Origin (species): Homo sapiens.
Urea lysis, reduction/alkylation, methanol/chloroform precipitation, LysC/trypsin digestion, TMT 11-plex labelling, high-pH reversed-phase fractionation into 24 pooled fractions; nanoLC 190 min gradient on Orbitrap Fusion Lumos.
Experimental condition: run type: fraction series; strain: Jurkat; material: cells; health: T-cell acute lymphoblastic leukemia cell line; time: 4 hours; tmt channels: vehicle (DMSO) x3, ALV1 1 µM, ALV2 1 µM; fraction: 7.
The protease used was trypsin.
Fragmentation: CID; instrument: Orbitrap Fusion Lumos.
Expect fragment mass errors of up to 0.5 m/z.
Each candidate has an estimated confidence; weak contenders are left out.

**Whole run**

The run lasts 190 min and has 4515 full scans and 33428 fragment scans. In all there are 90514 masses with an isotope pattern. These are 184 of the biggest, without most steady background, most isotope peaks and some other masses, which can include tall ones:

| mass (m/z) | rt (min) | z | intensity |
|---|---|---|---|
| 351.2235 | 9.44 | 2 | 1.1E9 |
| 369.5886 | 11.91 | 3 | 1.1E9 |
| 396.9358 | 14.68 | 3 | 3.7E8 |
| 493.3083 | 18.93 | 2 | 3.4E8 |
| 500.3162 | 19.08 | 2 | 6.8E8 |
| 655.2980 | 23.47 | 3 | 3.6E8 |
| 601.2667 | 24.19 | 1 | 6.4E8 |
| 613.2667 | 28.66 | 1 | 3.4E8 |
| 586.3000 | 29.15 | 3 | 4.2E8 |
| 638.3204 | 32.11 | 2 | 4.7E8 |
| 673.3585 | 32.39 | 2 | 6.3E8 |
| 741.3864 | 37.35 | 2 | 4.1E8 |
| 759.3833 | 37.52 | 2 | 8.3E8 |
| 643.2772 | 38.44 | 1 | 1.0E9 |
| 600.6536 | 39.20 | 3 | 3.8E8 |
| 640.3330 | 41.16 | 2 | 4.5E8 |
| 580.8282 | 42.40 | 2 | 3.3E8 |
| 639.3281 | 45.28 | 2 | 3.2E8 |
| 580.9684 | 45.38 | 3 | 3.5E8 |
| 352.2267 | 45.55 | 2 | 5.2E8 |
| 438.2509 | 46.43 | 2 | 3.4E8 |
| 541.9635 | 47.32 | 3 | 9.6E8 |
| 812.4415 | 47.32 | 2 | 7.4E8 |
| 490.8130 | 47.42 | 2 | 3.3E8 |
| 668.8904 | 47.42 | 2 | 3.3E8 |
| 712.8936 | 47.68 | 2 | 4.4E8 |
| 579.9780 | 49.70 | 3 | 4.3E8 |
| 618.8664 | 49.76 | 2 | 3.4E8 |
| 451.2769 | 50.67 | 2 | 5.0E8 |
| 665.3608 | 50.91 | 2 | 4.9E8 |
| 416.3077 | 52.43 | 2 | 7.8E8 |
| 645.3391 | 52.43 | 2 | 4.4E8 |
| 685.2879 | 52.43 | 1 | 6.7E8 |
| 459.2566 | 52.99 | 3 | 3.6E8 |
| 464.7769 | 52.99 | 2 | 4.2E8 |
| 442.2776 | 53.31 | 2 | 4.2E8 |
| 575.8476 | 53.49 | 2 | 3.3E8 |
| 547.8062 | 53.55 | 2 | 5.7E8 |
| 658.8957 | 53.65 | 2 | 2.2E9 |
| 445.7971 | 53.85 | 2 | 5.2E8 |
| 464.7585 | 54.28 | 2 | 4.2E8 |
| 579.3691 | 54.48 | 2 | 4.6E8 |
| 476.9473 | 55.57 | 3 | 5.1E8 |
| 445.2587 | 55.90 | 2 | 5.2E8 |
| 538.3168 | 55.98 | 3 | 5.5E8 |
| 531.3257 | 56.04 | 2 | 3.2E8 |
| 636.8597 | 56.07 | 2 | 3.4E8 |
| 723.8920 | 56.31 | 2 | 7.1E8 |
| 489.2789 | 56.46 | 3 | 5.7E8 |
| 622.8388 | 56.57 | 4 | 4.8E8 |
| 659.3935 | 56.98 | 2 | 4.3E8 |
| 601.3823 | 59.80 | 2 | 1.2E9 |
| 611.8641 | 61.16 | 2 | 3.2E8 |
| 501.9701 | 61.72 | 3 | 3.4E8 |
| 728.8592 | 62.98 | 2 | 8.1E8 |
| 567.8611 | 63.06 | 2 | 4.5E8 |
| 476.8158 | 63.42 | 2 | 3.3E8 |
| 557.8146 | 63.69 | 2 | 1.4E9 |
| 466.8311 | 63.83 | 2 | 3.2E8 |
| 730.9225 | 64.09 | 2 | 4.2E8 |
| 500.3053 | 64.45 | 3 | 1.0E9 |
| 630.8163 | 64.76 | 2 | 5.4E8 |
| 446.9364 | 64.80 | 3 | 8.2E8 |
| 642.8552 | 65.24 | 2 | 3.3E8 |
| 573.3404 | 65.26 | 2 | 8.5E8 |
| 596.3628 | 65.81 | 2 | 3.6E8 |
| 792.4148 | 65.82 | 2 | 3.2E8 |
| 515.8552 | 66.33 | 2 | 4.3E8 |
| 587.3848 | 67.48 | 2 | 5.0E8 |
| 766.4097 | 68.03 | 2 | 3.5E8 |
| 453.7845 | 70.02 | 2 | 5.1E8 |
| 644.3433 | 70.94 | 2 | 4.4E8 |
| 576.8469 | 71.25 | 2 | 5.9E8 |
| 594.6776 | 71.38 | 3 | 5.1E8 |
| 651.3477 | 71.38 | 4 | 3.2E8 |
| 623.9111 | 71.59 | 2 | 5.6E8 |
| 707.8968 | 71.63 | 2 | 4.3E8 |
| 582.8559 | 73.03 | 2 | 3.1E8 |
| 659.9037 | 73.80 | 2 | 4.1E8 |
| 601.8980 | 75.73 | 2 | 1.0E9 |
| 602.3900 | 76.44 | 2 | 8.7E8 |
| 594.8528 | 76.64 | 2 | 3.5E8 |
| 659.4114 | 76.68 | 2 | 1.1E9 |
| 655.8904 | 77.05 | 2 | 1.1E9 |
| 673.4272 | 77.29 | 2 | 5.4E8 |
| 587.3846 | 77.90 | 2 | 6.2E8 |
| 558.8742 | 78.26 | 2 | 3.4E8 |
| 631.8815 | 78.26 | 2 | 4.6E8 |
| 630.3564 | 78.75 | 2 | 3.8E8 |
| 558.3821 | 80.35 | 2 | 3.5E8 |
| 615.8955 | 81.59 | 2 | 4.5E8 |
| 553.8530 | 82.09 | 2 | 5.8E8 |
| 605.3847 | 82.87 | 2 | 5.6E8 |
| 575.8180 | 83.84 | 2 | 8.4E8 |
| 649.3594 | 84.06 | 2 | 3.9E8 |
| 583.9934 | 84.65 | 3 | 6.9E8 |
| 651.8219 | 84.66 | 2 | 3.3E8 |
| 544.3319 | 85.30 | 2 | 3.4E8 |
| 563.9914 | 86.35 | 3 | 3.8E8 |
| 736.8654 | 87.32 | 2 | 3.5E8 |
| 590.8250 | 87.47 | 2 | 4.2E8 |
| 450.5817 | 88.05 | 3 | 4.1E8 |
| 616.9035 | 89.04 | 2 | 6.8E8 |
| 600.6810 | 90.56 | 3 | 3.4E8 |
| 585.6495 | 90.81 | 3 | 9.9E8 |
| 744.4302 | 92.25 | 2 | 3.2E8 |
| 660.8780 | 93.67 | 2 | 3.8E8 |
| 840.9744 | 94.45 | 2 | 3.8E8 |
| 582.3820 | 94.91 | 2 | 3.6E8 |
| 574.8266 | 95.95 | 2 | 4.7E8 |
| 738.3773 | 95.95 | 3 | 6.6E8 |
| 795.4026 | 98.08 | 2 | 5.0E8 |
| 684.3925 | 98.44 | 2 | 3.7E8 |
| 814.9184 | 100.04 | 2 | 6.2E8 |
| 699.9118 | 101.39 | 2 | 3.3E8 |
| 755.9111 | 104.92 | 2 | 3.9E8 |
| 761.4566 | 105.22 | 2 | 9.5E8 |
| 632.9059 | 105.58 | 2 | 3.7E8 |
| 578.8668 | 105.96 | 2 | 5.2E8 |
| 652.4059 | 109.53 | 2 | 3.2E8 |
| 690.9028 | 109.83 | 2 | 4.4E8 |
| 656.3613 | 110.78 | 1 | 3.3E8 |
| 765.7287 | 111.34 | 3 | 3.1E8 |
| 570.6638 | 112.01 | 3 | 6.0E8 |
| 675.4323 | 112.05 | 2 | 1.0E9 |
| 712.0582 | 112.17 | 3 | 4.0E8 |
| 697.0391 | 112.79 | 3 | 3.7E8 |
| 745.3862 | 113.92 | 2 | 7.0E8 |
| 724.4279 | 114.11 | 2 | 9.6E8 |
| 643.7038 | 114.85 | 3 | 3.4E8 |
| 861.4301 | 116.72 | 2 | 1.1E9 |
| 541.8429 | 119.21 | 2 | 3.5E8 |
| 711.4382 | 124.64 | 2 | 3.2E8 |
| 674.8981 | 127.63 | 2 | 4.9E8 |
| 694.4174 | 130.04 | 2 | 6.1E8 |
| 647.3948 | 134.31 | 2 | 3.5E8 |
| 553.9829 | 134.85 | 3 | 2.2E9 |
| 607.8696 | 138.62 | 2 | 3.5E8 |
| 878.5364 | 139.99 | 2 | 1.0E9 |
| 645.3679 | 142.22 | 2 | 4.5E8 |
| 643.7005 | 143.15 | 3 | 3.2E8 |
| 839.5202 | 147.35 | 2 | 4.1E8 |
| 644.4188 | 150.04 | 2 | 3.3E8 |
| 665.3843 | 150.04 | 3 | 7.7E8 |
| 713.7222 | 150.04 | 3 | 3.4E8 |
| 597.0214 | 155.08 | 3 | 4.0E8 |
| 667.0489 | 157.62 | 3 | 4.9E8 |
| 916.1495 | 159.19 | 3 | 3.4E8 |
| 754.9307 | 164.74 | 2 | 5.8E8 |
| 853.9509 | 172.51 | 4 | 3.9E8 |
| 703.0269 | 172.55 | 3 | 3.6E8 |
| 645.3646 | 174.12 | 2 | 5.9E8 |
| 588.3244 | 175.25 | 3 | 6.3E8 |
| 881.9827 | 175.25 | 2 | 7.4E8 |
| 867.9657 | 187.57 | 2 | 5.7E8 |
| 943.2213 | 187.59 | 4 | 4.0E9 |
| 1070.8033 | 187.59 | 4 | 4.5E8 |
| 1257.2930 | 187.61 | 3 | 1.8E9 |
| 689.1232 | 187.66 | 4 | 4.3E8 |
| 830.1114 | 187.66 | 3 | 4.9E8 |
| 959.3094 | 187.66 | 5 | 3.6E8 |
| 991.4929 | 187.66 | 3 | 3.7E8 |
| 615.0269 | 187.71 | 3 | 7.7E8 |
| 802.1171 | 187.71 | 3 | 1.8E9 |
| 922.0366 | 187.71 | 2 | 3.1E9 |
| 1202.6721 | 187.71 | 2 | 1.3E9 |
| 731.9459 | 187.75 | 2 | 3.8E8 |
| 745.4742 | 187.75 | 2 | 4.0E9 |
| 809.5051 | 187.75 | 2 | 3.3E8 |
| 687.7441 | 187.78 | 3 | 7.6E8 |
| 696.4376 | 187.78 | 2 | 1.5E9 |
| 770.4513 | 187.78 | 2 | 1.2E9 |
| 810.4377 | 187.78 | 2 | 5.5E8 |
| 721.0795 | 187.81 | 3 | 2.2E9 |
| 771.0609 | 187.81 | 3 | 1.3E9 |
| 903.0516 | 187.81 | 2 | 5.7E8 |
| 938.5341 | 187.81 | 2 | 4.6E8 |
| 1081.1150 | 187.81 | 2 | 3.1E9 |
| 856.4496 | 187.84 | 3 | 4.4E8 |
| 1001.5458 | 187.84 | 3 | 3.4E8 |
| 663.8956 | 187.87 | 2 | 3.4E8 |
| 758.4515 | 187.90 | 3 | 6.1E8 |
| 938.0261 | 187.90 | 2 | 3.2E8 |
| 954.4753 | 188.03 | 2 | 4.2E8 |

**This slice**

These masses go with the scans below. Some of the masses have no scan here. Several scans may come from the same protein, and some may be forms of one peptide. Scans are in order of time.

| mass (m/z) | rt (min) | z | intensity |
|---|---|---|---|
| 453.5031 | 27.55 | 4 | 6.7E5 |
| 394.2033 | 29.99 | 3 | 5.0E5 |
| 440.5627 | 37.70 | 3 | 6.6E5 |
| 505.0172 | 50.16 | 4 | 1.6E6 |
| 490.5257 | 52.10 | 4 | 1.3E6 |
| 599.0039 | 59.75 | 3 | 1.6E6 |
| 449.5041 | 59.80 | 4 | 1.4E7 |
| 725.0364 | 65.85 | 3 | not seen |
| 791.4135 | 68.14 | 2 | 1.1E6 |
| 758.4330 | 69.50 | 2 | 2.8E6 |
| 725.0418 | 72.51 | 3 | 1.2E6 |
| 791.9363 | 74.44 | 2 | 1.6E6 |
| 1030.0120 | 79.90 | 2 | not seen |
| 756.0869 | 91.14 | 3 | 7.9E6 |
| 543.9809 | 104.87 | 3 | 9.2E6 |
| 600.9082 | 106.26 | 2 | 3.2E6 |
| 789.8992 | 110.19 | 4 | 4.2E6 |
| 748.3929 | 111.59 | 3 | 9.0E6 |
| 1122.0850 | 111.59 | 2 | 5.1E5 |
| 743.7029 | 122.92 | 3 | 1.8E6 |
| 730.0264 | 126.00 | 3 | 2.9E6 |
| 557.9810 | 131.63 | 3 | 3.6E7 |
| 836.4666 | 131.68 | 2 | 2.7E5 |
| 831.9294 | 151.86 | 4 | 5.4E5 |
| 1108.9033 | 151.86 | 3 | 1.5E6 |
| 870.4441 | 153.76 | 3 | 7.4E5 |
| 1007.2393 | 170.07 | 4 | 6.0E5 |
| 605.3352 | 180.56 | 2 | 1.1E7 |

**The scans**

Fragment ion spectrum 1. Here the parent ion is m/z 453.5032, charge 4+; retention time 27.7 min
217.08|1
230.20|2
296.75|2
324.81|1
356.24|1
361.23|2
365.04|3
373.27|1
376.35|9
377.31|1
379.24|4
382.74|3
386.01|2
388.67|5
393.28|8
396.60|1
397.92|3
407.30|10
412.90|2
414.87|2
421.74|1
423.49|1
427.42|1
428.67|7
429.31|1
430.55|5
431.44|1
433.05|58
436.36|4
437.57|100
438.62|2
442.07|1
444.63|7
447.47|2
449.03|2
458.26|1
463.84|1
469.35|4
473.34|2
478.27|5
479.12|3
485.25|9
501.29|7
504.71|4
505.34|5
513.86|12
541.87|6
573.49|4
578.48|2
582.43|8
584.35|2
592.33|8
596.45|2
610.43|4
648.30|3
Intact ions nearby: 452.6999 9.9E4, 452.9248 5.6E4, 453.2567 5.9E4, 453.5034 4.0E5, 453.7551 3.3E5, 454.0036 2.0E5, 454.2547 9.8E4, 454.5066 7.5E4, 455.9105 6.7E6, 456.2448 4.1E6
Proposed peptide: (+229.16)-EAAM(+15.99)HALLHSEK(+229.16)
Match probability: 99%
Protein: ATPase family gene 2 protein homolog B (AFG2B, Q9BVQ7)
Assigned peaks: y1 = 376.35; y1 M+1 = 377.31; b9 3+ = 407.30; b6 2+ = 428.67; y9 3+ = 437.57; y6 2+ = 478.27; b7 2+ or y11 3+ = 485.25; b3 = 501.29; y2 = 505.34; y7 2+ = 513.86; b8 2+ = 541.87; y8 2+ = 582.43; y3 = 592.33; b9 2+ = 610.43; b4 = 648.30

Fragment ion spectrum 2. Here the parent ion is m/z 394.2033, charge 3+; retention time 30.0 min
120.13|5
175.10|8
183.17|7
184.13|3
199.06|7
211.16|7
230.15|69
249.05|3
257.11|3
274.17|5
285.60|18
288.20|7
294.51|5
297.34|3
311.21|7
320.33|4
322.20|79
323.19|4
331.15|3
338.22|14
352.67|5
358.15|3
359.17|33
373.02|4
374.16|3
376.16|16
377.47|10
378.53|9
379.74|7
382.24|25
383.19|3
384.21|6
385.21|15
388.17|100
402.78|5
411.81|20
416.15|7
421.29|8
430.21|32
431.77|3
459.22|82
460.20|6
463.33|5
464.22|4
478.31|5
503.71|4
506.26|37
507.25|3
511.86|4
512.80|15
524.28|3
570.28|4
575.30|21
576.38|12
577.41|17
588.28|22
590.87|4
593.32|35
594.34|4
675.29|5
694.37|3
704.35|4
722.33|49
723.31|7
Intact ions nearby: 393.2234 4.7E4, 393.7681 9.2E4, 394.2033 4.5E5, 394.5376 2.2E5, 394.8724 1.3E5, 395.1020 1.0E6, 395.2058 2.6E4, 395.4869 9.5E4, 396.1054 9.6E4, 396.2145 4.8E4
Proposed peptide: (+229.16)-EFSEHFR
Match probability: 99%
Protein: Endothelin-converting enzyme 1 (ECE1, P42892)
Assigned peaks: Imm-F = 120.13; y1 = 175.10; y3 2+ = 230.15; y4-H2O 2+ = 285.60; y2 = 322.20; a1 = 331.15; y5 2+ = 338.22; b1 = 359.17; prec-H2O 3+ = 388.17; y6 2+ = 411.81; b5-H2O 2+ = 421.29; b5 2+ = 430.21; y3 = 459.22; y3 M+1 = 460.20; a2 = 478.31; b6 2+ = 503.71; b2 = 506.26; b2 M+1 = 507.25; b3-H2O = 575.30; y4 = 588.28; b3 = 593.32; b3 M+1 = 594.34; y5 = 675.29; b4-H2O = 704.35; b4 = 722.33; b4 M+1 = 723.31

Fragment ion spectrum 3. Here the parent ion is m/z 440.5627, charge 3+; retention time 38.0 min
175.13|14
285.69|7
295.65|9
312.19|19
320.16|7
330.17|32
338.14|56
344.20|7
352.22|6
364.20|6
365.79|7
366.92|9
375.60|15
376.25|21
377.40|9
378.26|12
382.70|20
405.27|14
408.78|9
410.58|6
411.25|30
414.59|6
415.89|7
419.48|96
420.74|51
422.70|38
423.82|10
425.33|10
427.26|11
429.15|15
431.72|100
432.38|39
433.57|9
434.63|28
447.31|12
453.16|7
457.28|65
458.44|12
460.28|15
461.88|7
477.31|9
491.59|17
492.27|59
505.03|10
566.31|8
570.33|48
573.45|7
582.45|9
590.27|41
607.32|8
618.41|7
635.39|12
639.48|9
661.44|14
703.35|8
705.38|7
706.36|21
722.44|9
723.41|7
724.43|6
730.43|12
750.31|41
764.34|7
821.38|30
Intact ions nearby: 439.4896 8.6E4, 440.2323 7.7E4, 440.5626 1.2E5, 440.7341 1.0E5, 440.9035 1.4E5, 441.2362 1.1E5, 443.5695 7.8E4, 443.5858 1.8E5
Proposed peptide: (+229.16)-NLLC(+57.02)YDHR
Match probability: 99%
Protein: Kelch-like protein 36 (KLHL36, Q8N4N3)
Assigned peaks: y1 = 175.13; y4 2+ = 295.65; y2 = 312.19; b1 = 344.20; b4 2+ = 365.79; y5 2+ = 375.60; y3 = 427.26; y6 2+ = 432.38; prec-H2O 3+ = 434.63; b5 2+ = 447.31; b2 = 457.28; b2 M+1 = 458.44; b6 2+ = 505.03; b3 = 570.33; b7 2+ = 573.45; y4 = 590.27; b4 = 730.43; y5 = 750.31

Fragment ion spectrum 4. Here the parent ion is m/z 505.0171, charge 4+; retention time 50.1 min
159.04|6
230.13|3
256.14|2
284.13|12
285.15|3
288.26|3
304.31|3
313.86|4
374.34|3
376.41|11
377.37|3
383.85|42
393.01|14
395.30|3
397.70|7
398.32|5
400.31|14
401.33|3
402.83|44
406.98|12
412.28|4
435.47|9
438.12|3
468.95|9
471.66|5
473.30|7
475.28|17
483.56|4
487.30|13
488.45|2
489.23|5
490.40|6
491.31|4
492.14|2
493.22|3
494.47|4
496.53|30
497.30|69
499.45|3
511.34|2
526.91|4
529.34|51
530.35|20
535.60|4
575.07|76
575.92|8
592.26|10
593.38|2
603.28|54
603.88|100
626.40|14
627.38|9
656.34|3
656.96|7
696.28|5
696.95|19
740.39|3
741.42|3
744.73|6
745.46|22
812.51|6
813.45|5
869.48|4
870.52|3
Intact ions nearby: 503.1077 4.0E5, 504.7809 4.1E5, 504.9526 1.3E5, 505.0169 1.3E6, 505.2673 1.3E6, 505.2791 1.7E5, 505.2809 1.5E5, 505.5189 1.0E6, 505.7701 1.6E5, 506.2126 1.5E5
Proposed peptide: (+229.16)-AVEPWGPDLHRPEER
Match probability: 99%
Protein: Zinc finger protein 48 (ZNF48, Q96MX3)
Assigned peaks: Imm-W = 159.04; y2 = 304.31; y9 3+ = 383.85; b2 = 400.31; b2 M+1 = 401.33; y10 3+ = 402.83; b5 2+ = 406.98; b6 2+ = 435.47; y7 2+ = 468.95; y12 3+ = 497.30; b3-H2O = 511.34; b3 = 529.34; y9 2+ = 575.07; y10 2+ = 603.28; b4 = 626.40; b5 = 812.51; b6 = 869.48; b6 M+1 = 870.52

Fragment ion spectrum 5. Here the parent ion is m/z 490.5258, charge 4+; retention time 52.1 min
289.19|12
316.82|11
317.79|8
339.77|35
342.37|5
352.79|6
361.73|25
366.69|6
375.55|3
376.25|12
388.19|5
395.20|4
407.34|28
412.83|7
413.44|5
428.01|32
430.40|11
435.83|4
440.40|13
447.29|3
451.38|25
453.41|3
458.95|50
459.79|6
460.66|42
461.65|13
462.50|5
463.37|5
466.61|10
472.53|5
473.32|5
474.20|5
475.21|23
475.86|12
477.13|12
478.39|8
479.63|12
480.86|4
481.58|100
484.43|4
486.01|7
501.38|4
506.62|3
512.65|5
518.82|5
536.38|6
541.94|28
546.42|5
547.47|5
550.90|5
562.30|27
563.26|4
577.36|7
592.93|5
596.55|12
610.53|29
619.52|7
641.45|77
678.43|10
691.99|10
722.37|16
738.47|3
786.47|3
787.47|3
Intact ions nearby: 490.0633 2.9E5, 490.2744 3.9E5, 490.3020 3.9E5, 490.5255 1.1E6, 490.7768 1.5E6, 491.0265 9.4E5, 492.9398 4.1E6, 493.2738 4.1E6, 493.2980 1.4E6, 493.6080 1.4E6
Proposed peptide: (+229.16)-PLHTPIIVHC(+57.02)SSGVGR
Match probability: 99%
Protein: Tyrosine-protein phosphatase non-receptor type 23 (PTPN23, Q9H3S7)
Assigned peaks: b3 2+ = 289.19; b4 2+ = 339.77; y7 2+ = 361.73; y12 3+ = 428.01; y8 2+ = 430.40; b2 = 440.40; y5 = 475.21; y9 2+ = 479.63; y10 2+ = 536.38; b8-H2O 2+ = 541.94; b8 2+ = 550.90; y6 = 562.30; y6 M+1 = 563.26; b3 = 577.36; y11 2+ = 592.93; b9-H2O 2+ = 610.53; y12 2+ = 641.45; b4 = 678.43; y13 2+ = 691.99; y7 = 722.37; b12 2+ = 786.47

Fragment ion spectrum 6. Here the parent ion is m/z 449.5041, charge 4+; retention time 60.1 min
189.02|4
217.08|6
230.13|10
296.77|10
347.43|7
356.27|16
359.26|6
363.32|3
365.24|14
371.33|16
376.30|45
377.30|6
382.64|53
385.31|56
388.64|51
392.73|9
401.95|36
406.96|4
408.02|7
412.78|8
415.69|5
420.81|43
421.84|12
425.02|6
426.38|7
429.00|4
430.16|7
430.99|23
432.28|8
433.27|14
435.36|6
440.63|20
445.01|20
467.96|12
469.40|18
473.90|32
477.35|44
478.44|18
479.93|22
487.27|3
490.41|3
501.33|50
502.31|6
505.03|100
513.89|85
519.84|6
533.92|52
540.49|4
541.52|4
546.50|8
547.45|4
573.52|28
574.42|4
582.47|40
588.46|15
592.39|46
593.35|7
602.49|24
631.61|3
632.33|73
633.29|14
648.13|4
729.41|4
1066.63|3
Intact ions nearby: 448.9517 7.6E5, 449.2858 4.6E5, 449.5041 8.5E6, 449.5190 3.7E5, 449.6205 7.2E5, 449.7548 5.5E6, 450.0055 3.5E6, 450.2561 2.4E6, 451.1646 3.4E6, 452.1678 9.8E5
Against scan 1, this peptide measures about 16.00 Da lighter. The peaks in common include that scan's b3, y1, y3, y7 2+ and y8 2+. Shifted by that mass, divided by the ion's charge: that scan's b4 to 632.33, b6 2+ to 420.81, b8 2+ to 533.92, b9 2+ to 602.49, b9 3+ to 401.95.
Proposed peptide: (+229.16)-EAAMHALLHSEK(+229.16)
Match probability: 99%
Protein: ATPase family gene 2 protein homolog B (AFG2B, Q9BVQ7)
Assigned peaks: y3 2+ = 296.77; y4 2+ = 365.24; y1 = 376.30; y1 M+1 = 377.30; b5 2+ = 385.31; y8 3+ = 388.64; b9 3+ = 401.95; b6 2+ = 420.81; b2 = 430.16; b10 3+ = 430.99; prec-H2O 4+ = 445.01; y6-H2O 2+ = 469.40; b11 3+ or y11-H2O 3+ = 473.90; b7 2+ = 477.35; y11 3+ = 479.93; y2-H2O = 487.27; b3 = 501.33; b3 M+1 = 502.31; y7 2+ = 513.89; b8 2+ = 533.92; y8-H2O 2+ = 573.52; y8 2+ = 582.47; y3 = 592.39; b9 2+ = 602.49; b4 = 632.33; b4 M+1 = 633.29; y9 2+ = 648.13; y4 = 729.41; b8 = 1066.63

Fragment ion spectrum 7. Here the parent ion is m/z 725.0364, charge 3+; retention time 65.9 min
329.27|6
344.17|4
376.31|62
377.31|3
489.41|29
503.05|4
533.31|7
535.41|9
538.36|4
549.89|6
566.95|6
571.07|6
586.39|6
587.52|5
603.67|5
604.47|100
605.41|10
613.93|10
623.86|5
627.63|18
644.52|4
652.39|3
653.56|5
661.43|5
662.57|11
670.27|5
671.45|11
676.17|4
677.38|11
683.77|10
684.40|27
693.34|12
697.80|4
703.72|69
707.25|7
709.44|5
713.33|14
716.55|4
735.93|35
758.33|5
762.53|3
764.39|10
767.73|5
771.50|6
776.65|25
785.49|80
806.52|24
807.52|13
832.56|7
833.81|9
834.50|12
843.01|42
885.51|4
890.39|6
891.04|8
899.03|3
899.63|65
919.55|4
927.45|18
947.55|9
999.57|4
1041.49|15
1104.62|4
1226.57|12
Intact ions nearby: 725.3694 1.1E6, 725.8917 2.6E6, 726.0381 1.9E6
Proposed peptide: (+229.16)-VGM(+15.99)GSSYNGQDEVDIK(+229.16)
Match probability: 99%
Protein: Alpha-ketoglutarate-dependent dioxygenase FTO (FTO, Q9C0B1)
Assigned peaks: b1 = 329.27; y1 = 376.31; y1 M+1 = 377.31; y2 = 489.41; b3 = 533.31; y7 2+ = 538.36; b9 2+ = 549.89; y8 2+ = 566.95; y3-H2O = 586.39; y3 = 604.47; y3 M+1 = 605.41; b10 2+ = 613.93; y9 2+ = 623.86; b11-H2O 2+ = 662.57; b11 2+ = 671.45; b5 = 677.38; y4 = 703.72; b12 2+ = 735.93; b6 = 764.39; b13-H2O 2+ = 776.65; b13 2+ = 785.49; y5 = 832.56; b14-H2O 2+ = 833.81; b14 2+ = 843.01; b15-H2O 2+ = 890.39; b15 2+ = 899.63; b7 = 927.45; y6 = 947.55; b8 = 1041.49; b10 = 1226.57

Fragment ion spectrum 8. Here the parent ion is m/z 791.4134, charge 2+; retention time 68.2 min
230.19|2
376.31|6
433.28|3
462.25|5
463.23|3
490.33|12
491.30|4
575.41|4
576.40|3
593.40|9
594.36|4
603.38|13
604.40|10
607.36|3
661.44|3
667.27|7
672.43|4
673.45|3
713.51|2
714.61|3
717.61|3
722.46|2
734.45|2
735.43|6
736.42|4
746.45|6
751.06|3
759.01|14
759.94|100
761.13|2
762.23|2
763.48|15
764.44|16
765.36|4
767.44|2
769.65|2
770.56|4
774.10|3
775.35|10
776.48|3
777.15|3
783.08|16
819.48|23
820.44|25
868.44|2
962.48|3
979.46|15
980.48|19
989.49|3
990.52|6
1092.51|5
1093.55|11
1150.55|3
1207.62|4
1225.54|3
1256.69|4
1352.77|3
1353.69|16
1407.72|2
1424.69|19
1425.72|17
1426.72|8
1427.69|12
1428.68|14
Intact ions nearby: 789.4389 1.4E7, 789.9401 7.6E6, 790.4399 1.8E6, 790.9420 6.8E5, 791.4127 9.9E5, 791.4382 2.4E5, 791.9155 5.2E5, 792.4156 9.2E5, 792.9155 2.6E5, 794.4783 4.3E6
Proposed peptide: (+229.16)-PYLC(+57.02)PEC(+57.02)GK(+229.16)
Match probability: 99%
Protein: Zinc finger protein 48 (ZNF48, Q96MX3)
Assigned peaks: y1 = 376.31; y2 = 433.28; a2 = 462.25; b2 = 490.33; b2 M+1 = 491.30; y3 = 593.40; y3 M+1 = 594.36; b3 = 603.38; y4 = 722.46; a4 = 735.43; b4-NH3 = 746.45; b4 = 763.48; y5 = 819.48; y6-NH3 = 962.48; y6 = 979.46; b6 = 989.49; y7 = 1092.51

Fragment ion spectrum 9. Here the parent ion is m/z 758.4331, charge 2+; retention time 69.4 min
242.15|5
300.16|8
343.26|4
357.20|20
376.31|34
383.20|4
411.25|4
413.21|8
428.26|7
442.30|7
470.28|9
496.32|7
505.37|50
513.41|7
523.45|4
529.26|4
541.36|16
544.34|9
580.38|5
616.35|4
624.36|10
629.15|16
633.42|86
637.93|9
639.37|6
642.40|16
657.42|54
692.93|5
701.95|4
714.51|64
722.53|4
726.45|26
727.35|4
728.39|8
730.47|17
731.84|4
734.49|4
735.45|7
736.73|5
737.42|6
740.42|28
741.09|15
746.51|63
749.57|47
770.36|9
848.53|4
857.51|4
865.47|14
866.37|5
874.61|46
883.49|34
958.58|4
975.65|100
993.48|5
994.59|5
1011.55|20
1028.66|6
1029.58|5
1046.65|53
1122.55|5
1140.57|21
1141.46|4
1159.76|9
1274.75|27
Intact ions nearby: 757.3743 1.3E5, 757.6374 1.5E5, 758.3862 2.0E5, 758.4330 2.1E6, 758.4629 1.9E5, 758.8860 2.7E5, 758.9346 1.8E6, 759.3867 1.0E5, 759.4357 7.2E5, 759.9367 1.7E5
Proposed peptide: LQDLATQLQEK(+229.16)
Match probability: 99%
Protein: E3 ubiquitin-protein ligase BRE1B (RNF40, O75150)
Assigned peaks: b2 = 242.15; b3 = 357.20; y1 = 376.31; a4 = 442.30; b4 = 470.28; y2 = 505.37; a5 = 513.41; b5-H2O = 523.45; b5 = 541.36; y8 2+ = 580.38; y3-NH3 = 616.35; b6-H2O = 624.36; y9-H2O 2+ = 629.15; y3 = 633.42; y9 2+ = 637.93; b6 = 642.40; y10 2+ = 701.95; y4 = 746.51; prec-H2O 2+ = 749.57; b7 = 770.36; y5-NH3 = 857.51; b8-H2O = 865.47; b8-H2O M+1 = 866.37; y5 = 874.61; b8 = 883.49; y6-NH3 = 958.58; y6 = 975.65; b9 = 1011.55; y7-H2O = 1028.66; y7 = 1046.65; b10-H2O = 1122.55; b10 = 1140.57; b10 M+1 = 1141.46; y8 = 1159.76; y9 = 1274.75

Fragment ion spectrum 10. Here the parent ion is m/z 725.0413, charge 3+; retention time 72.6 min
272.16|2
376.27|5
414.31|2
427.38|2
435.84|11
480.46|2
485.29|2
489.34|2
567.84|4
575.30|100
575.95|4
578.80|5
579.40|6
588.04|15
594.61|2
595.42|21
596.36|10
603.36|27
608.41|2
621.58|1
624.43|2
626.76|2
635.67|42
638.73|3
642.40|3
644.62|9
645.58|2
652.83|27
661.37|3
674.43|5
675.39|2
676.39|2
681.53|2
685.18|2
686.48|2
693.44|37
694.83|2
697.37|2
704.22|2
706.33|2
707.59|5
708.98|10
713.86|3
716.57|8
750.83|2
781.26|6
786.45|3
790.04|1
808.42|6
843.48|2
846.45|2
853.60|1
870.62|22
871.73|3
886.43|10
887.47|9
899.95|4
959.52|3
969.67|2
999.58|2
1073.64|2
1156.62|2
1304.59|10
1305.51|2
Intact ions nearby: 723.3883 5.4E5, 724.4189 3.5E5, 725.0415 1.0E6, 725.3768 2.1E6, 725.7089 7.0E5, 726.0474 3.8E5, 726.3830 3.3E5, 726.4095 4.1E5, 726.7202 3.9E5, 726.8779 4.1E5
Proposed peptide: (+229.16)-ASQSAGDINTIYQPPEPR
Match probability: 90%
Protein: Mitogen-activated protein kinase kinase kinase 3 (MAP3K3, Q99759)
Assigned peaks: a4 = 575.30; b10-H2O 2+ = 578.80; b10 2+ = 588.04; y5 = 595.42; y5 M+1 = 596.36; b4 = 603.36; b11-H2O 2+ = 635.67; b11 2+ = 644.62; b5 = 674.43; b5 M+1 = 675.39; y6-NH3 = 706.33; y7 = 886.43; b8 = 959.52

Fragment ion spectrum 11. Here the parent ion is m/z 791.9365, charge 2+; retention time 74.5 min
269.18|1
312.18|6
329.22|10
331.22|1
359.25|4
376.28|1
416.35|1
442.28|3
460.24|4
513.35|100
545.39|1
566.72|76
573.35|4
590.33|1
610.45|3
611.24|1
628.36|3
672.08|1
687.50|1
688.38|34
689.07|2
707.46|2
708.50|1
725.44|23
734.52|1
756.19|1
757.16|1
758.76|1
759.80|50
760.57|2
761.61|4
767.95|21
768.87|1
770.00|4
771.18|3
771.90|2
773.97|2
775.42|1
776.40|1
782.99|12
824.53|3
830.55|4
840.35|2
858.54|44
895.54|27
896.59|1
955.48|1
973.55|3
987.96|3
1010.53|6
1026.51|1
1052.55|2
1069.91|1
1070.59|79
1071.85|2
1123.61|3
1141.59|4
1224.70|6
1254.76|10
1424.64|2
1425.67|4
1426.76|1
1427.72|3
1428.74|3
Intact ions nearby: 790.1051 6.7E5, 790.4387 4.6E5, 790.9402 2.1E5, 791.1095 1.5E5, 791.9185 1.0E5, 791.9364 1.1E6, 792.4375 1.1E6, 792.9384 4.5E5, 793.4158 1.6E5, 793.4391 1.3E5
Proposed peptide: (+229.16)-ETIDAVPN(+0.98)AIPGR
Match probability: 99%
Protein: BUB3-interacting and GLEBS motif-containing protein ZNF207 (ZNF207, O43670)
Assigned peaks: y3-NH3 = 312.18; y3 = 329.22; b1 = 359.25; b2 = 460.24; y5 = 513.35; b3 = 573.35; y6-H2O = 610.45; y6 = 628.36; b4 = 688.38; y7 = 725.44; prec-H2O 2+ = 782.99; y8 = 824.53; a6 = 830.55; b6 = 858.54; y9 = 895.54; y9 M+1 = 896.59; y10 = 1010.53; b8-H2O = 1052.55; b8 = 1070.59; b9 = 1141.59; y12 = 1224.70; b10 = 1254.76

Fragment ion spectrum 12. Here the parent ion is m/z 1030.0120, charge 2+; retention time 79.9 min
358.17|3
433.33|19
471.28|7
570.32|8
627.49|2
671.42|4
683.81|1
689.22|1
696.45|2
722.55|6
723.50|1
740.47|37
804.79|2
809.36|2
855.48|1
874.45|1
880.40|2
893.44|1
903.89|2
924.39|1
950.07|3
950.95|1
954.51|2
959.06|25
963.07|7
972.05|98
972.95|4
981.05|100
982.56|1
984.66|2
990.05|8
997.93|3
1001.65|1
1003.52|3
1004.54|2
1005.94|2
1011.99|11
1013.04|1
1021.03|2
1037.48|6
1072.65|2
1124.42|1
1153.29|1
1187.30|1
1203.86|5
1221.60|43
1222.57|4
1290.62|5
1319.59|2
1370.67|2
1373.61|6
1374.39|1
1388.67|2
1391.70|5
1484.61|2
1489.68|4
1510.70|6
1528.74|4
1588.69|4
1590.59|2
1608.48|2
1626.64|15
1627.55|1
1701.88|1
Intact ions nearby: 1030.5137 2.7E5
Proposed peptide: (+229.16)-QLVTS(+79.97)PSPMSSSDGK(+229.16)
Match probability: 90%
Other candidates: (+229.16)-QLVTSPS(+79.97)PMSSSDGK(+229.16) (prob. 5%)
Protein: DNA-binding protein RFX7 (RFX7, Q2KHR2)
Assigned peaks (top candidate): b1 = 358.17; y2 = 433.33; b2 = 471.28; b3 = 570.32; b4 = 671.42; y5 = 722.55; y5 M+1 = 723.50; b5-H3PO4 = 740.47; y6 = 809.36; prec-H3PO4 2+ = 981.05; prec-H2O 2+ = 1021.03; y8 = 1037.48; y10 = 1221.60; y11-H3PO4 = 1290.62; b10-H2O = 1319.59; y11 = 1388.67; y12-H3PO4 = 1391.70; y12 = 1489.68; b13-H3PO4 = 1528.74; y13 = 1588.69; b13 = 1626.64; b13 M+1 = 1627.55

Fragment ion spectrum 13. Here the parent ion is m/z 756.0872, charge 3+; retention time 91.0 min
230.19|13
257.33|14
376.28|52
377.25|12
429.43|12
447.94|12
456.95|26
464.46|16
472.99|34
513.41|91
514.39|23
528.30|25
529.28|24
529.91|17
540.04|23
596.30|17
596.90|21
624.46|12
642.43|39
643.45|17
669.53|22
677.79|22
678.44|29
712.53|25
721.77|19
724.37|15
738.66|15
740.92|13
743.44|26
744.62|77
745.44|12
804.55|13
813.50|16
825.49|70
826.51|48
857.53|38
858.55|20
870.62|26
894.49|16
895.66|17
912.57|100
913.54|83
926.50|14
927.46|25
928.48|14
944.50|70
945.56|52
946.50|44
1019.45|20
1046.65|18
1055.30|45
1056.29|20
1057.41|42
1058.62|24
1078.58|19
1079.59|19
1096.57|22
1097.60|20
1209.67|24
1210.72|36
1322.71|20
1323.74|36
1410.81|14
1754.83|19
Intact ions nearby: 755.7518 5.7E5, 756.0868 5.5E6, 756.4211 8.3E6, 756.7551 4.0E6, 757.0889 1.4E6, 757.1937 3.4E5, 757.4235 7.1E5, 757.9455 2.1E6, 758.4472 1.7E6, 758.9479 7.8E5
Proposed peptide: (+229.16)-PNSPSISPSILSNTEHK(+229.16)
Match probability: 99%
Protein: Ataxin-2 (ATXN2, Q99700)
Assigned peaks: y2 2+ = 257.33; y1 = 376.28; y1 M+1 = 377.25; y5 2+ = 429.43; b7 2+ = 456.95; y6 2+ = 472.99; y2 = 513.41; y2 M+1 = 514.39; b3 = 528.30; b9-H2O 2+ = 540.04; b10-H2O 2+ = 596.30; y3-H2O = 624.46; y3 = 642.43; y3 M+1 = 643.45; y10 2+ = 677.79; b5 or y11-H2O 2+ = 712.53; y11 2+ = 721.77; y4 = 743.44; b6 = 825.49; b6 M+1 = 826.51; y5 = 857.53; y5 M+1 = 858.55; b7-H2O = 894.49; b7 = 912.57; y6-H2O = 926.50; y6-NH3 = 927.46; y6-NH3 M+1 = 928.48; y6 = 944.50; y6 M+1 = 945.56; y7 = 1057.41; b9-H2O = 1078.58; b9-NH3 = 1079.59; b9 = 1096.57; b10 = 1209.67; b11 = 1322.71

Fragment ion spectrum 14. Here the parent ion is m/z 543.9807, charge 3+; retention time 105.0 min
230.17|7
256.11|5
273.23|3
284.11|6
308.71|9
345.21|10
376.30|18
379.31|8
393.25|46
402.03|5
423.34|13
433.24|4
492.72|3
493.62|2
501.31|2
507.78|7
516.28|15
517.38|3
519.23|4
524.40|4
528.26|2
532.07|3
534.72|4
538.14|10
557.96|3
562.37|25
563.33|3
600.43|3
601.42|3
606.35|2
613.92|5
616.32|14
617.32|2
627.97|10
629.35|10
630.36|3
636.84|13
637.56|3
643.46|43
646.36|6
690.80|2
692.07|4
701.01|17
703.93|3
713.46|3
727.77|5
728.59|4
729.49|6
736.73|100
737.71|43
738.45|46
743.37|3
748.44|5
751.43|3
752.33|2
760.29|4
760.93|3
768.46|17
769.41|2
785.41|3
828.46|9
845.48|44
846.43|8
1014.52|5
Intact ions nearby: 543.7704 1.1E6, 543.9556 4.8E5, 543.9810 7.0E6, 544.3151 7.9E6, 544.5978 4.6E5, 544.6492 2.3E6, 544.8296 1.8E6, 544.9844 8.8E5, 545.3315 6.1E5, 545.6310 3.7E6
Proposed peptide: (+229.16)-DGNLRPWWK(+229.16)
Match probability: 99%
Protein: Endothelin-converting enzyme 1 (ECE1, P42892)
Assigned peaks: b1 = 345.21; y1 = 376.30; b5 2+ = 393.25; y4 2+ = 423.34; y5 2+ = 501.31; b3 = 516.28; b3 M+1 = 517.38; prec-H2O 3+ = 538.14; y6 2+ = 557.96; y2 = 562.37; y2 M+1 = 563.33; b8 2+ = 627.97; b4 = 629.35; b4 M+1 = 630.36; y8 2+ = 643.46; y3 = 748.44; b5-NH3 = 768.46; b5-NH3 M+1 = 769.41; b5 = 785.41; y4-NH3 = 828.46; y4 = 845.48; y4 M+1 = 846.43

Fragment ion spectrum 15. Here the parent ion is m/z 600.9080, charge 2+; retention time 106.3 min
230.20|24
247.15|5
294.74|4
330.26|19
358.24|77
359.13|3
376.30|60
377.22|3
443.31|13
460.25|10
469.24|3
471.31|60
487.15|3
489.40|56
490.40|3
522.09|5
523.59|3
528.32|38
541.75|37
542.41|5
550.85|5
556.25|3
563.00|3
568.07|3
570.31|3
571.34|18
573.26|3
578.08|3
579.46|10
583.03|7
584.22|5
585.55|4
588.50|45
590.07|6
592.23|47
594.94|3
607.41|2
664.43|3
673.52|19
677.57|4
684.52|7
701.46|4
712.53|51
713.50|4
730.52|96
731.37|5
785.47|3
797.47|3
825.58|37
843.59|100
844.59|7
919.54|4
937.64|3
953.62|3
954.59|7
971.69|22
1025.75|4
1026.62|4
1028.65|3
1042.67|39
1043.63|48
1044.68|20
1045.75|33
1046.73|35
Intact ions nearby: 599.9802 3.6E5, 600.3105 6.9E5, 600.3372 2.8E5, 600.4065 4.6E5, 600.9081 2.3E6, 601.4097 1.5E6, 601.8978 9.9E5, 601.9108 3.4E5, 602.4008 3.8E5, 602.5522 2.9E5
Proposed peptide: (+229.16)-QLGAILK(+229.16)
Match probability: 95%
Protein: Malonyl-CoA-acyl carrier protein transacylase, mitochondrial (MCAT, Q8IVS2)
Assigned peaks: a1 = 330.26; b1 = 358.24; b1 M+1 = 359.13; y1 = 376.30; y1 M+1 = 377.22; a2 = 443.31; b2 = 471.31; y2 = 489.40; y2 M+1 = 490.40; b3 = 528.32; a4 = 571.34; prec-H2O 2+ = 592.23; y4 = 673.52; a5 = 684.52; b5 = 712.53; y5 = 730.52; y5 M+1 = 731.37; b6 = 825.58; y6 = 843.59; y6 M+1 = 844.59

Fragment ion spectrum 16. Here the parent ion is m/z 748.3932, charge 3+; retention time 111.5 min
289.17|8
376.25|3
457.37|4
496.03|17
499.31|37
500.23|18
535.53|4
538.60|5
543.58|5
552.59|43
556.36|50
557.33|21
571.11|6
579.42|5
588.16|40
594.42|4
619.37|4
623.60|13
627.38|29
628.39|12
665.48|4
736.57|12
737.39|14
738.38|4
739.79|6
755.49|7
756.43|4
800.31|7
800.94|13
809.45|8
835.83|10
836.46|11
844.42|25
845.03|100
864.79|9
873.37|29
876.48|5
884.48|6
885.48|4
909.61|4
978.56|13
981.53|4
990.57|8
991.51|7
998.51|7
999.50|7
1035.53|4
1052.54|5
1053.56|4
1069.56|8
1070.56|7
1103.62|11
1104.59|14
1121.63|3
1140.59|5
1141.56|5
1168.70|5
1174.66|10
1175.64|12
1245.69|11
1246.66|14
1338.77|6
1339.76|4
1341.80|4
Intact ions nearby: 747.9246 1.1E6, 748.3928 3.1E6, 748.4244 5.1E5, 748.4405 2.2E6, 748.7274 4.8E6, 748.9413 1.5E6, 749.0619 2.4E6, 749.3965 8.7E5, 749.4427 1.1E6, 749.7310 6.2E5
Proposed peptide: (+229.16)-IEFEQNLAANEQAGPINR
Match probability: 99%
Protein: E3 ubiquitin-protein ligase BRE1B (RNF40, O75150)
Assigned peaks: y2 = 289.17; b6 2+ = 496.03; y4 = 499.31; y10 2+ = 535.53; b7 2+ = 552.59; y5 = 556.36; y5 M+1 = 557.33; y11 2+ = 571.11; b8 2+ = 588.16; b3 = 619.37; b9 2+ = 623.60; y6 = 627.38; y6 M+1 = 628.39; y7-H2O = 737.39; y7 = 755.49; y7 M+1 = 756.43; b13 2+ = 844.42; b14 2+ = 873.37; b5 = 876.48; y8 = 884.48; y8 M+1 = 885.48; y9-NH3 = 981.53; b6 = 990.57; y9 = 998.51; y10-NH3 = 1052.54; y10-NH3 M+1 = 1053.56; y10 = 1069.56; b7 = 1103.62; y11 = 1140.59; b8 = 1174.66; b9 = 1245.69; b10-H2O = 1341.80

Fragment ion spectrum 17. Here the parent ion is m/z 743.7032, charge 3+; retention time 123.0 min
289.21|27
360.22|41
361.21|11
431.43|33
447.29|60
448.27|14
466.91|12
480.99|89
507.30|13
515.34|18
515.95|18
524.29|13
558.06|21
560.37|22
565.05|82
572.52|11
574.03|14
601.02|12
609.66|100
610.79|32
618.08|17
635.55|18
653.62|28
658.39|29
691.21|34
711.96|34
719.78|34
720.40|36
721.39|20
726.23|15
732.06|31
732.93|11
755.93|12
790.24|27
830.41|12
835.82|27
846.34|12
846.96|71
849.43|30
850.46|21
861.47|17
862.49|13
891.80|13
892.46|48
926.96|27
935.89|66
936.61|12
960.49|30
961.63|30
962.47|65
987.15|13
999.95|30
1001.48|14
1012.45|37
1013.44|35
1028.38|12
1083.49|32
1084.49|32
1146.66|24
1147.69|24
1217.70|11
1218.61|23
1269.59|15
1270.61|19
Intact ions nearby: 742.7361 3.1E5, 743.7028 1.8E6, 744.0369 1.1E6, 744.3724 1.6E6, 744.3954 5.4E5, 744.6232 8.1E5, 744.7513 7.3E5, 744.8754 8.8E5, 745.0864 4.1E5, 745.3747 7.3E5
Proposed peptide: (+229.16)-AAFNNNVSVAYEC(+57.02)LSAGGR
Match probability: 99%
Protein: Tubulin polyglutamylase complex subunit 1 (TPGS1, Q6ZTW0)
Assigned peaks: y3 = 289.21; y4 = 360.22; y4 M+1 = 361.21; y5 = 447.29; y5 M+1 = 448.27; y6 = 560.37; b9-H2O 2+ = 565.05; b9 2+ = 574.03; b10 2+ = 609.66; y12 2+ = 635.55; b11 2+ = 691.21; y7 = 720.40; y7 M+1 = 721.39; y8 = 849.43; b6 = 861.47; b15 2+ = 935.89; b7 = 960.49; y9 = 1012.45; y10 = 1083.49; b9 = 1146.66; b10 = 1217.70; y12 = 1269.59

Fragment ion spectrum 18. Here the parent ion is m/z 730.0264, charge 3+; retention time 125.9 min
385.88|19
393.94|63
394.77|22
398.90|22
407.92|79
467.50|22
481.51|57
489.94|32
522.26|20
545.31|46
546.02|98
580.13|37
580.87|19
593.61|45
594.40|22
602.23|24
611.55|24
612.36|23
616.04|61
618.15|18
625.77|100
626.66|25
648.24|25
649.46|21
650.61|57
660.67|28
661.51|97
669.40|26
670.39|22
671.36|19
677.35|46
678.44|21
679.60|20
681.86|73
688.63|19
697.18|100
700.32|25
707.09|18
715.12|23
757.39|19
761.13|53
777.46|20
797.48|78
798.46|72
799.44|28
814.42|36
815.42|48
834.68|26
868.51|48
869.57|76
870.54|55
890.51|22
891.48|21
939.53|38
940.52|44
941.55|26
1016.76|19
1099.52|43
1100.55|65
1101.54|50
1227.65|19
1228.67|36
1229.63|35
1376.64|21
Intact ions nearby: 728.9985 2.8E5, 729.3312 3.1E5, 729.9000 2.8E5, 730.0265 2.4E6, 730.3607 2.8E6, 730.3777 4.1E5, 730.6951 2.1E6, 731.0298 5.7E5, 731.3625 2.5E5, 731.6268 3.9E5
Proposed peptide: (+229.16)-VSC(+57.02)THFQC(+57.02)AAGAFAYLR
Match probability: 99%
Protein: Tyrosine-protein phosphatase non-receptor type 23 (PTPN23, Q9H3S7)
Assigned peaks: b5 2+ = 407.92; b6 2+ = 481.51; y4 = 522.26; b7 2+ = 545.31; b8 2+ = 625.77; y5 = 669.40; b4 = 677.35; b4 M+1 = 678.44; y7 = 797.48; b5 = 814.42; y8 = 868.51; b14 2+ = 869.57; y9 = 939.53; y10 = 1099.52; y11 = 1227.65

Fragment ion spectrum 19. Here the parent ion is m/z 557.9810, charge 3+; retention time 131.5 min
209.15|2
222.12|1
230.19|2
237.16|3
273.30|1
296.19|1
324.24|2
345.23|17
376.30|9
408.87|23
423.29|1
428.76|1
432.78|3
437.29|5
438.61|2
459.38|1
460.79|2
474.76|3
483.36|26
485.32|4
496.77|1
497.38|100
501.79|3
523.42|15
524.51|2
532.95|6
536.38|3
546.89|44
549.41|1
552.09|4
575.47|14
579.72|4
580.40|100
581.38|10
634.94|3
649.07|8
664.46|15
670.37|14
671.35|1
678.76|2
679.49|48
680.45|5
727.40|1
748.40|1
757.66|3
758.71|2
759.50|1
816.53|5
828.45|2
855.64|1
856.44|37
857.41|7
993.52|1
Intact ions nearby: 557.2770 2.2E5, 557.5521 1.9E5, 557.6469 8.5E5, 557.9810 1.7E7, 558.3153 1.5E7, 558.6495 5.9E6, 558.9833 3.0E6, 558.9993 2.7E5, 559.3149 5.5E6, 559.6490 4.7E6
Proposed peptide: (+229.16)-DPDIWHVGFK(+229.16)
Match probability: 99%
Protein: Alpha-ketoglutarate-dependent dioxygenase FTO (FTO, Q9C0B1)
Assigned peaks: b1 = 345.23; y1 = 376.30; y5 2+ = 408.87; b6 2+ = 497.38; y6 2+ = 501.79; y2 = 523.42; y2 M+1 = 524.51; b7 2+ = 546.89; prec-H2O 3+ = 552.09; b8 2+ = 575.47; y3 = 580.40; y3 M+1 = 581.38; b9 2+ = 649.07; y9 2+ = 664.46; b4 = 670.37; b4 M+1 = 671.35; y4 = 679.49; y4 M+1 = 680.45; y5 = 816.53; b5 = 856.44; b5 M+1 = 857.41; b6 = 993.52

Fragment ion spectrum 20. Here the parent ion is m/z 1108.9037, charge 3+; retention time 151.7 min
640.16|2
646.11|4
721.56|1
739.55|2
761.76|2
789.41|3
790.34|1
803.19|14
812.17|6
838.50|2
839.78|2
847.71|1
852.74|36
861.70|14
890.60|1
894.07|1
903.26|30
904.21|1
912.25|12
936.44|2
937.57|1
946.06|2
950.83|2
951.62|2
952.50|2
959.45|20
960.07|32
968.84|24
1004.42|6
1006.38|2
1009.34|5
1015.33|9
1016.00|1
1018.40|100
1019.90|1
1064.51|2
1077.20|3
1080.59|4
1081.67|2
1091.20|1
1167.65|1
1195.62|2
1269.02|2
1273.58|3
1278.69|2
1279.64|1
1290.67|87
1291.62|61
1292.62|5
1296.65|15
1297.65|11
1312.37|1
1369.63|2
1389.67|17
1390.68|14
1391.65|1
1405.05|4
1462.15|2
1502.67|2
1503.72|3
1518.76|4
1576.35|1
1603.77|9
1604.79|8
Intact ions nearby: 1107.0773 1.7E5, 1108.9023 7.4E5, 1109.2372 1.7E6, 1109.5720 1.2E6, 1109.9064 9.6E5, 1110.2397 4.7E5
Proposed peptide: (+229.16)-HTEQLLESEPQTVTLVPEQFSNANIDR
Match probability: 99%
Protein: Poly(ADP-ribose) glycohydrolase (PARG, Q86W56)
Assigned peaks: y7 = 789.41; y7 M+1 = 790.34; b12 2+ = 812.17; b13-H2O 2+ = 852.74; b13 2+ = 861.70; b14 2+ = 912.25; y8 = 936.44; y8 M+1 = 937.57; b15-H2O 2+ = 959.45; b15 2+ = 968.84; y18 2+ = 1015.33; b16 2+ = 1018.40; b7 = 1080.59; b7 M+1 = 1081.67; y11-NH3 = 1273.58; b9-H2O = 1278.69; b9-H2O M+1 = 1279.64; y11 = 1290.67; y11 M+1 = 1291.62; b9 = 1296.65; b9 M+1 = 1297.65; y12 = 1389.67; y12 M+1 = 1390.68; b23 2+ = 1405.05; y13 = 1502.67; b11-H2O = 1503.72; y14 = 1603.77

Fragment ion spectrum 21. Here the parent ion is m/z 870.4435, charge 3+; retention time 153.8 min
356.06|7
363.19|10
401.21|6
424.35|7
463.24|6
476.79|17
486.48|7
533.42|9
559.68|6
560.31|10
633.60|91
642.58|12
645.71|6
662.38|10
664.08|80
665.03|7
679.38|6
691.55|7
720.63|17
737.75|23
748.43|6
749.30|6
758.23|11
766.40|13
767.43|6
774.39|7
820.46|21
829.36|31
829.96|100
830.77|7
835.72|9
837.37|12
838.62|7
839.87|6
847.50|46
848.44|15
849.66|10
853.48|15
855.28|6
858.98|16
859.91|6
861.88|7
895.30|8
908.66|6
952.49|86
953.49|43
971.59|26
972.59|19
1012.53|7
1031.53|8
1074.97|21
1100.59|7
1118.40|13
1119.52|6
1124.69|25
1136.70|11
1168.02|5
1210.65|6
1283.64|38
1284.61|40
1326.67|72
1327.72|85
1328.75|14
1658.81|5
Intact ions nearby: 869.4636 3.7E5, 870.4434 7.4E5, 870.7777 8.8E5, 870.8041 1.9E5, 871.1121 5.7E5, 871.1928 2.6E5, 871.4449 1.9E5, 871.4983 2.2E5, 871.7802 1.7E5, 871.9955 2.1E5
Proposed peptide: (+229.16)-STSSSSVSPSFPEEPVLEAVSTR
Match probability: 90%
Protein: Protein spire homolog 1 (SPIRE1, Q08AE8)
Assigned peaks: y3 = 363.19; b8 2+ = 476.79; y9 2+ = 486.48; y5 = 533.42; b11-H2O 2+ = 633.60; b11 2+ = 642.58; y6 = 662.38; y12 2+ = 664.08; b5 = 679.38; y13 2+ = 737.75; b6-H2O = 748.43; b6 = 766.40; b6 M+1 = 767.43; y15 2+ = 829.36; a7 = 837.37; b7-H2O = 847.50; b7-H2O M+1 = 848.44; b8 = 952.49; b8 M+1 = 953.49; y9 = 971.59; y9 M+1 = 972.59; b9-H2O = 1031.53; b19 2+ = 1074.97; y10 = 1100.59; b10 = 1136.70; b11 = 1283.64; y12 = 1326.67

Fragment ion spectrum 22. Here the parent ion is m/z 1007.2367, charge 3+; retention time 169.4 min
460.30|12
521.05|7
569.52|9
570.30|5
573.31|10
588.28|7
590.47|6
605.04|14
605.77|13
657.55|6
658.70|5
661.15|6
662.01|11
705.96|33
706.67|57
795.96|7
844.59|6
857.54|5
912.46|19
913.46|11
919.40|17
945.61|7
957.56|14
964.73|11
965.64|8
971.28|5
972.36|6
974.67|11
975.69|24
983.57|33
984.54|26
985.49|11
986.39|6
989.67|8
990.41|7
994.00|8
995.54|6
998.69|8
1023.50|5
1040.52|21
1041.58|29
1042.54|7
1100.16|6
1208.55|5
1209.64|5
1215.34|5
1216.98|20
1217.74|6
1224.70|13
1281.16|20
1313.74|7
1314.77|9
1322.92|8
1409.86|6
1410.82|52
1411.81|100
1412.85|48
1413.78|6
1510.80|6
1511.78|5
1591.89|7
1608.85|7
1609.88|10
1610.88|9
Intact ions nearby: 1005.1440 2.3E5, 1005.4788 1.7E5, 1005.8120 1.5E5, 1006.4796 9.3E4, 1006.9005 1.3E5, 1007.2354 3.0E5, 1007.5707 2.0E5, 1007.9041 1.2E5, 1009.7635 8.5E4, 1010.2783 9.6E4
Proposed peptide: (+229.16)-DDLPELAGPALSTVPPASLK(+229.16)PTASGR picked at isotope +1
Match probability: 99%
Protein: SNF-related serine/threonine-protein kinase (SNRK, Q9NRH2)
Assigned peaks: b2 = 460.30; b9 2+ = 569.52; b3 = 573.31; y6 = 588.28; y11 2+ = 657.55; y12 2+ = 705.96; b14-H2O 2+ = 795.96; b15-H2O 2+ = 844.59; b6 = 912.46; b6 M+1 = 913.46; y7 = 945.61; b7 = 983.57; b7 M+1 = 984.54; b8 = 1040.52; y8-NH3 = 1041.58; y8-NH3 M+1 = 1042.54; b10 = 1208.55; y11 = 1313.74; y12 = 1410.82; b14 = 1608.85

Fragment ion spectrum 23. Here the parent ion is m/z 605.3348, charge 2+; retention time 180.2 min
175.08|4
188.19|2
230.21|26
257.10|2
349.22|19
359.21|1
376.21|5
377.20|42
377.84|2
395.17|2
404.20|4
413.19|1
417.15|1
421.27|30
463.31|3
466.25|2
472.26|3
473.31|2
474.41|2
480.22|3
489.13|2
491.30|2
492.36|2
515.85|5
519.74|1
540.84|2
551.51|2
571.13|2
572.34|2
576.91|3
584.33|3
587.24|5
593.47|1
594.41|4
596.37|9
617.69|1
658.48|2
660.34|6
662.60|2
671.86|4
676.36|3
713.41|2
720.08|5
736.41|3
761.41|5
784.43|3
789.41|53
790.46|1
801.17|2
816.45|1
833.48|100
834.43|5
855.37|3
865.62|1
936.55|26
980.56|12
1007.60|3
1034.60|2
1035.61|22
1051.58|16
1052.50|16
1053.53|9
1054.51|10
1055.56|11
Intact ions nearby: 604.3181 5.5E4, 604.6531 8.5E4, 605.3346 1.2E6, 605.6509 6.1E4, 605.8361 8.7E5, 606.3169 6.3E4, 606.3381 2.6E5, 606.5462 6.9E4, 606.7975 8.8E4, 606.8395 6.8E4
Proposed peptide: (+229.16)-FPWEFVR
Match probability: 99%
Protein: ATPase family gene 2 protein homolog B (AFG2B, Q9BVQ7)
Assigned peaks: y1 = 175.08; y2-NH3 = 257.10; a1 = 349.22; b1 = 377.20; y3-NH3 = 404.20; y3 = 421.27; b2 = 474.41; prec-H2O 2+ = 596.37; b3 = 660.34; y5 = 736.41; a4 = 761.41; b4 = 789.41; b4 M+1 = 790.46; y6 = 833.48; y6 M+1 = 834.43; b5 = 936.55; a6 = 1007.60; b6 = 1035.61

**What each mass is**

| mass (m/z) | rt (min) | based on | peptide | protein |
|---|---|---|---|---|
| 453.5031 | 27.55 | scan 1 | (+229.16)-EAAM(+15.99)HALLHSEK(+229.16) | AFG2B |
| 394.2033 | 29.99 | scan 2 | (+229.16)-EFSEHFR | ECE1 |
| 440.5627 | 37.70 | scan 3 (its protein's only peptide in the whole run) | (+229.16)-NLLC(+57.02)YDHR | KLHL36 (rests on one peptide) |
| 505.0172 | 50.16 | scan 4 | (+229.16)-AVEPWGPDLHRPEER | ZNF48 |
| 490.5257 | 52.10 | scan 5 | (+229.16)-PLHTPIIVHC(+57.02)SSGVGR | PTPN23 |
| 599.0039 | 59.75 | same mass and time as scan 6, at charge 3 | (+229.16)-EAAMHALLHSEK(+229.16) | AFG2B |
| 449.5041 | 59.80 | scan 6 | (+229.16)-EAAMHALLHSEK(+229.16) | AFG2B |
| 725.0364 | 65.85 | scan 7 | (+229.16)-VGM(+15.99)GSSYNGQDEVDIK(+229.16) | FTO |
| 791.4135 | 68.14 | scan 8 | (+229.16)-PYLC(+57.02)PEC(+57.02)GK(+229.16) | ZNF48 |
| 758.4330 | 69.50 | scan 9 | LQDLATQLQEK(+229.16) | RNF40 |
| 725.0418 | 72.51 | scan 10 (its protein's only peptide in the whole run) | (+229.16)-ASQSAGDINTIYQPPEPR | MAP3K3 (rests on one peptide) |
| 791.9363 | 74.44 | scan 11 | (+229.16)-ETIDAVPN(+0.98)AIPGR | ZNF207 |
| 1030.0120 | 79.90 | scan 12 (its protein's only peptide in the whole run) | (+229.16)-QLVTS(+79.97)PSPMSSSDGK(+229.16) (site uncertain) | RFX7 (rests on one peptide) |
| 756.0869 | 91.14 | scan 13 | (+229.16)-PNSPSISPSILSNTEHK(+229.16) | ATXN2 |
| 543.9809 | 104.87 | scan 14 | (+229.16)-DGNLRPWWK(+229.16) | ECE1 |
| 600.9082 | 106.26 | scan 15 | (+229.16)-QLGAILK(+229.16) | MCAT |
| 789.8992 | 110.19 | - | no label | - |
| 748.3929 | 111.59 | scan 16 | (+229.16)-IEFEQNLAANEQAGPINR | RNF40 |
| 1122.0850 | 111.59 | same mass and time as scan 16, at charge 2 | (+229.16)-IEFEQNLAANEQAGPINR | RNF40 |
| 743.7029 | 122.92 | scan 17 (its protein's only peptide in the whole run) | (+229.16)-AAFNNNVSVAYEC(+57.02)LSAGGR | TPGS1 (rests on one peptide) |
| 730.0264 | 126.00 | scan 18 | (+229.16)-VSC(+57.02)THFQC(+57.02)AAGAFAYLR | PTPN23 |
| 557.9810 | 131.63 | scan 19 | (+229.16)-DPDIWHVGFK(+229.16) | FTO |
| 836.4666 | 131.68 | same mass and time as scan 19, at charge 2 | (+229.16)-DPDIWHVGFK(+229.16) | FTO |
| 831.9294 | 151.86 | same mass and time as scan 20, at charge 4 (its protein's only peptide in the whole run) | (+229.16)-HTEQLLESEPQTVTLVPEQFSNANIDR | PARG (rests on one peptide) |
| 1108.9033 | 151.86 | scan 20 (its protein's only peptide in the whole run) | (+229.16)-HTEQLLESEPQTVTLVPEQFSNANIDR | PARG (rests on one peptide) |
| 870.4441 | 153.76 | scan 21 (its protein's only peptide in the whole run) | (+229.16)-STSSSSVSPSFPEEPVLEAVSTR | SPIRE1 (rests on one peptide) |
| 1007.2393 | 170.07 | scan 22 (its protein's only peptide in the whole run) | (+229.16)-DDLPELAGPALSTVPPASLK(+229.16)PTASGR picked at isotope +1 | SNRK (rests on one peptide) |
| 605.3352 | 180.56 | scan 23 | (+229.16)-FPWEFVR | AFG2B |

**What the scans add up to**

- Scans 1, 6 and 23: 2 peptides of ATPase family gene 2 protein homolog B (AFG2B, Q9BVQ7). These scans cover residues 414-425 and 486-492 of its 753 residues.
- Scans 2 and 14: 2 peptides of Endothelin-converting enzyme 1 (ECE1, P42892). These scans cover residues 623-631 and 748-754 of its 770 residues.
- Scans 4 and 8: 2 peptides of Zinc finger protein 48 (ZNF48, Q96MX3). These scans cover residues 4-18 and 330-338 of its 618 residues.
- Scans 5 and 18: 2 peptides of Tyrosine-protein phosphatase non-receptor type 23 (PTPN23, Q9H3S7). These scans cover residues 142-158 and 1383-1398 of its 1636 residues.
- Scans 7 and 19: 2 peptides of Alpha-ketoglutarate-dependent dioxygenase FTO (FTO, Q9C0B1). These scans cover residues 179-194 and 266-275 of its 505 residues.
- Scans 9 and 16: 2 peptides of E3 ubiquitin-protein ligase BRE1B (RNF40, O75150). These scans cover residues 240-250 and 464-481 of its 1001 residues.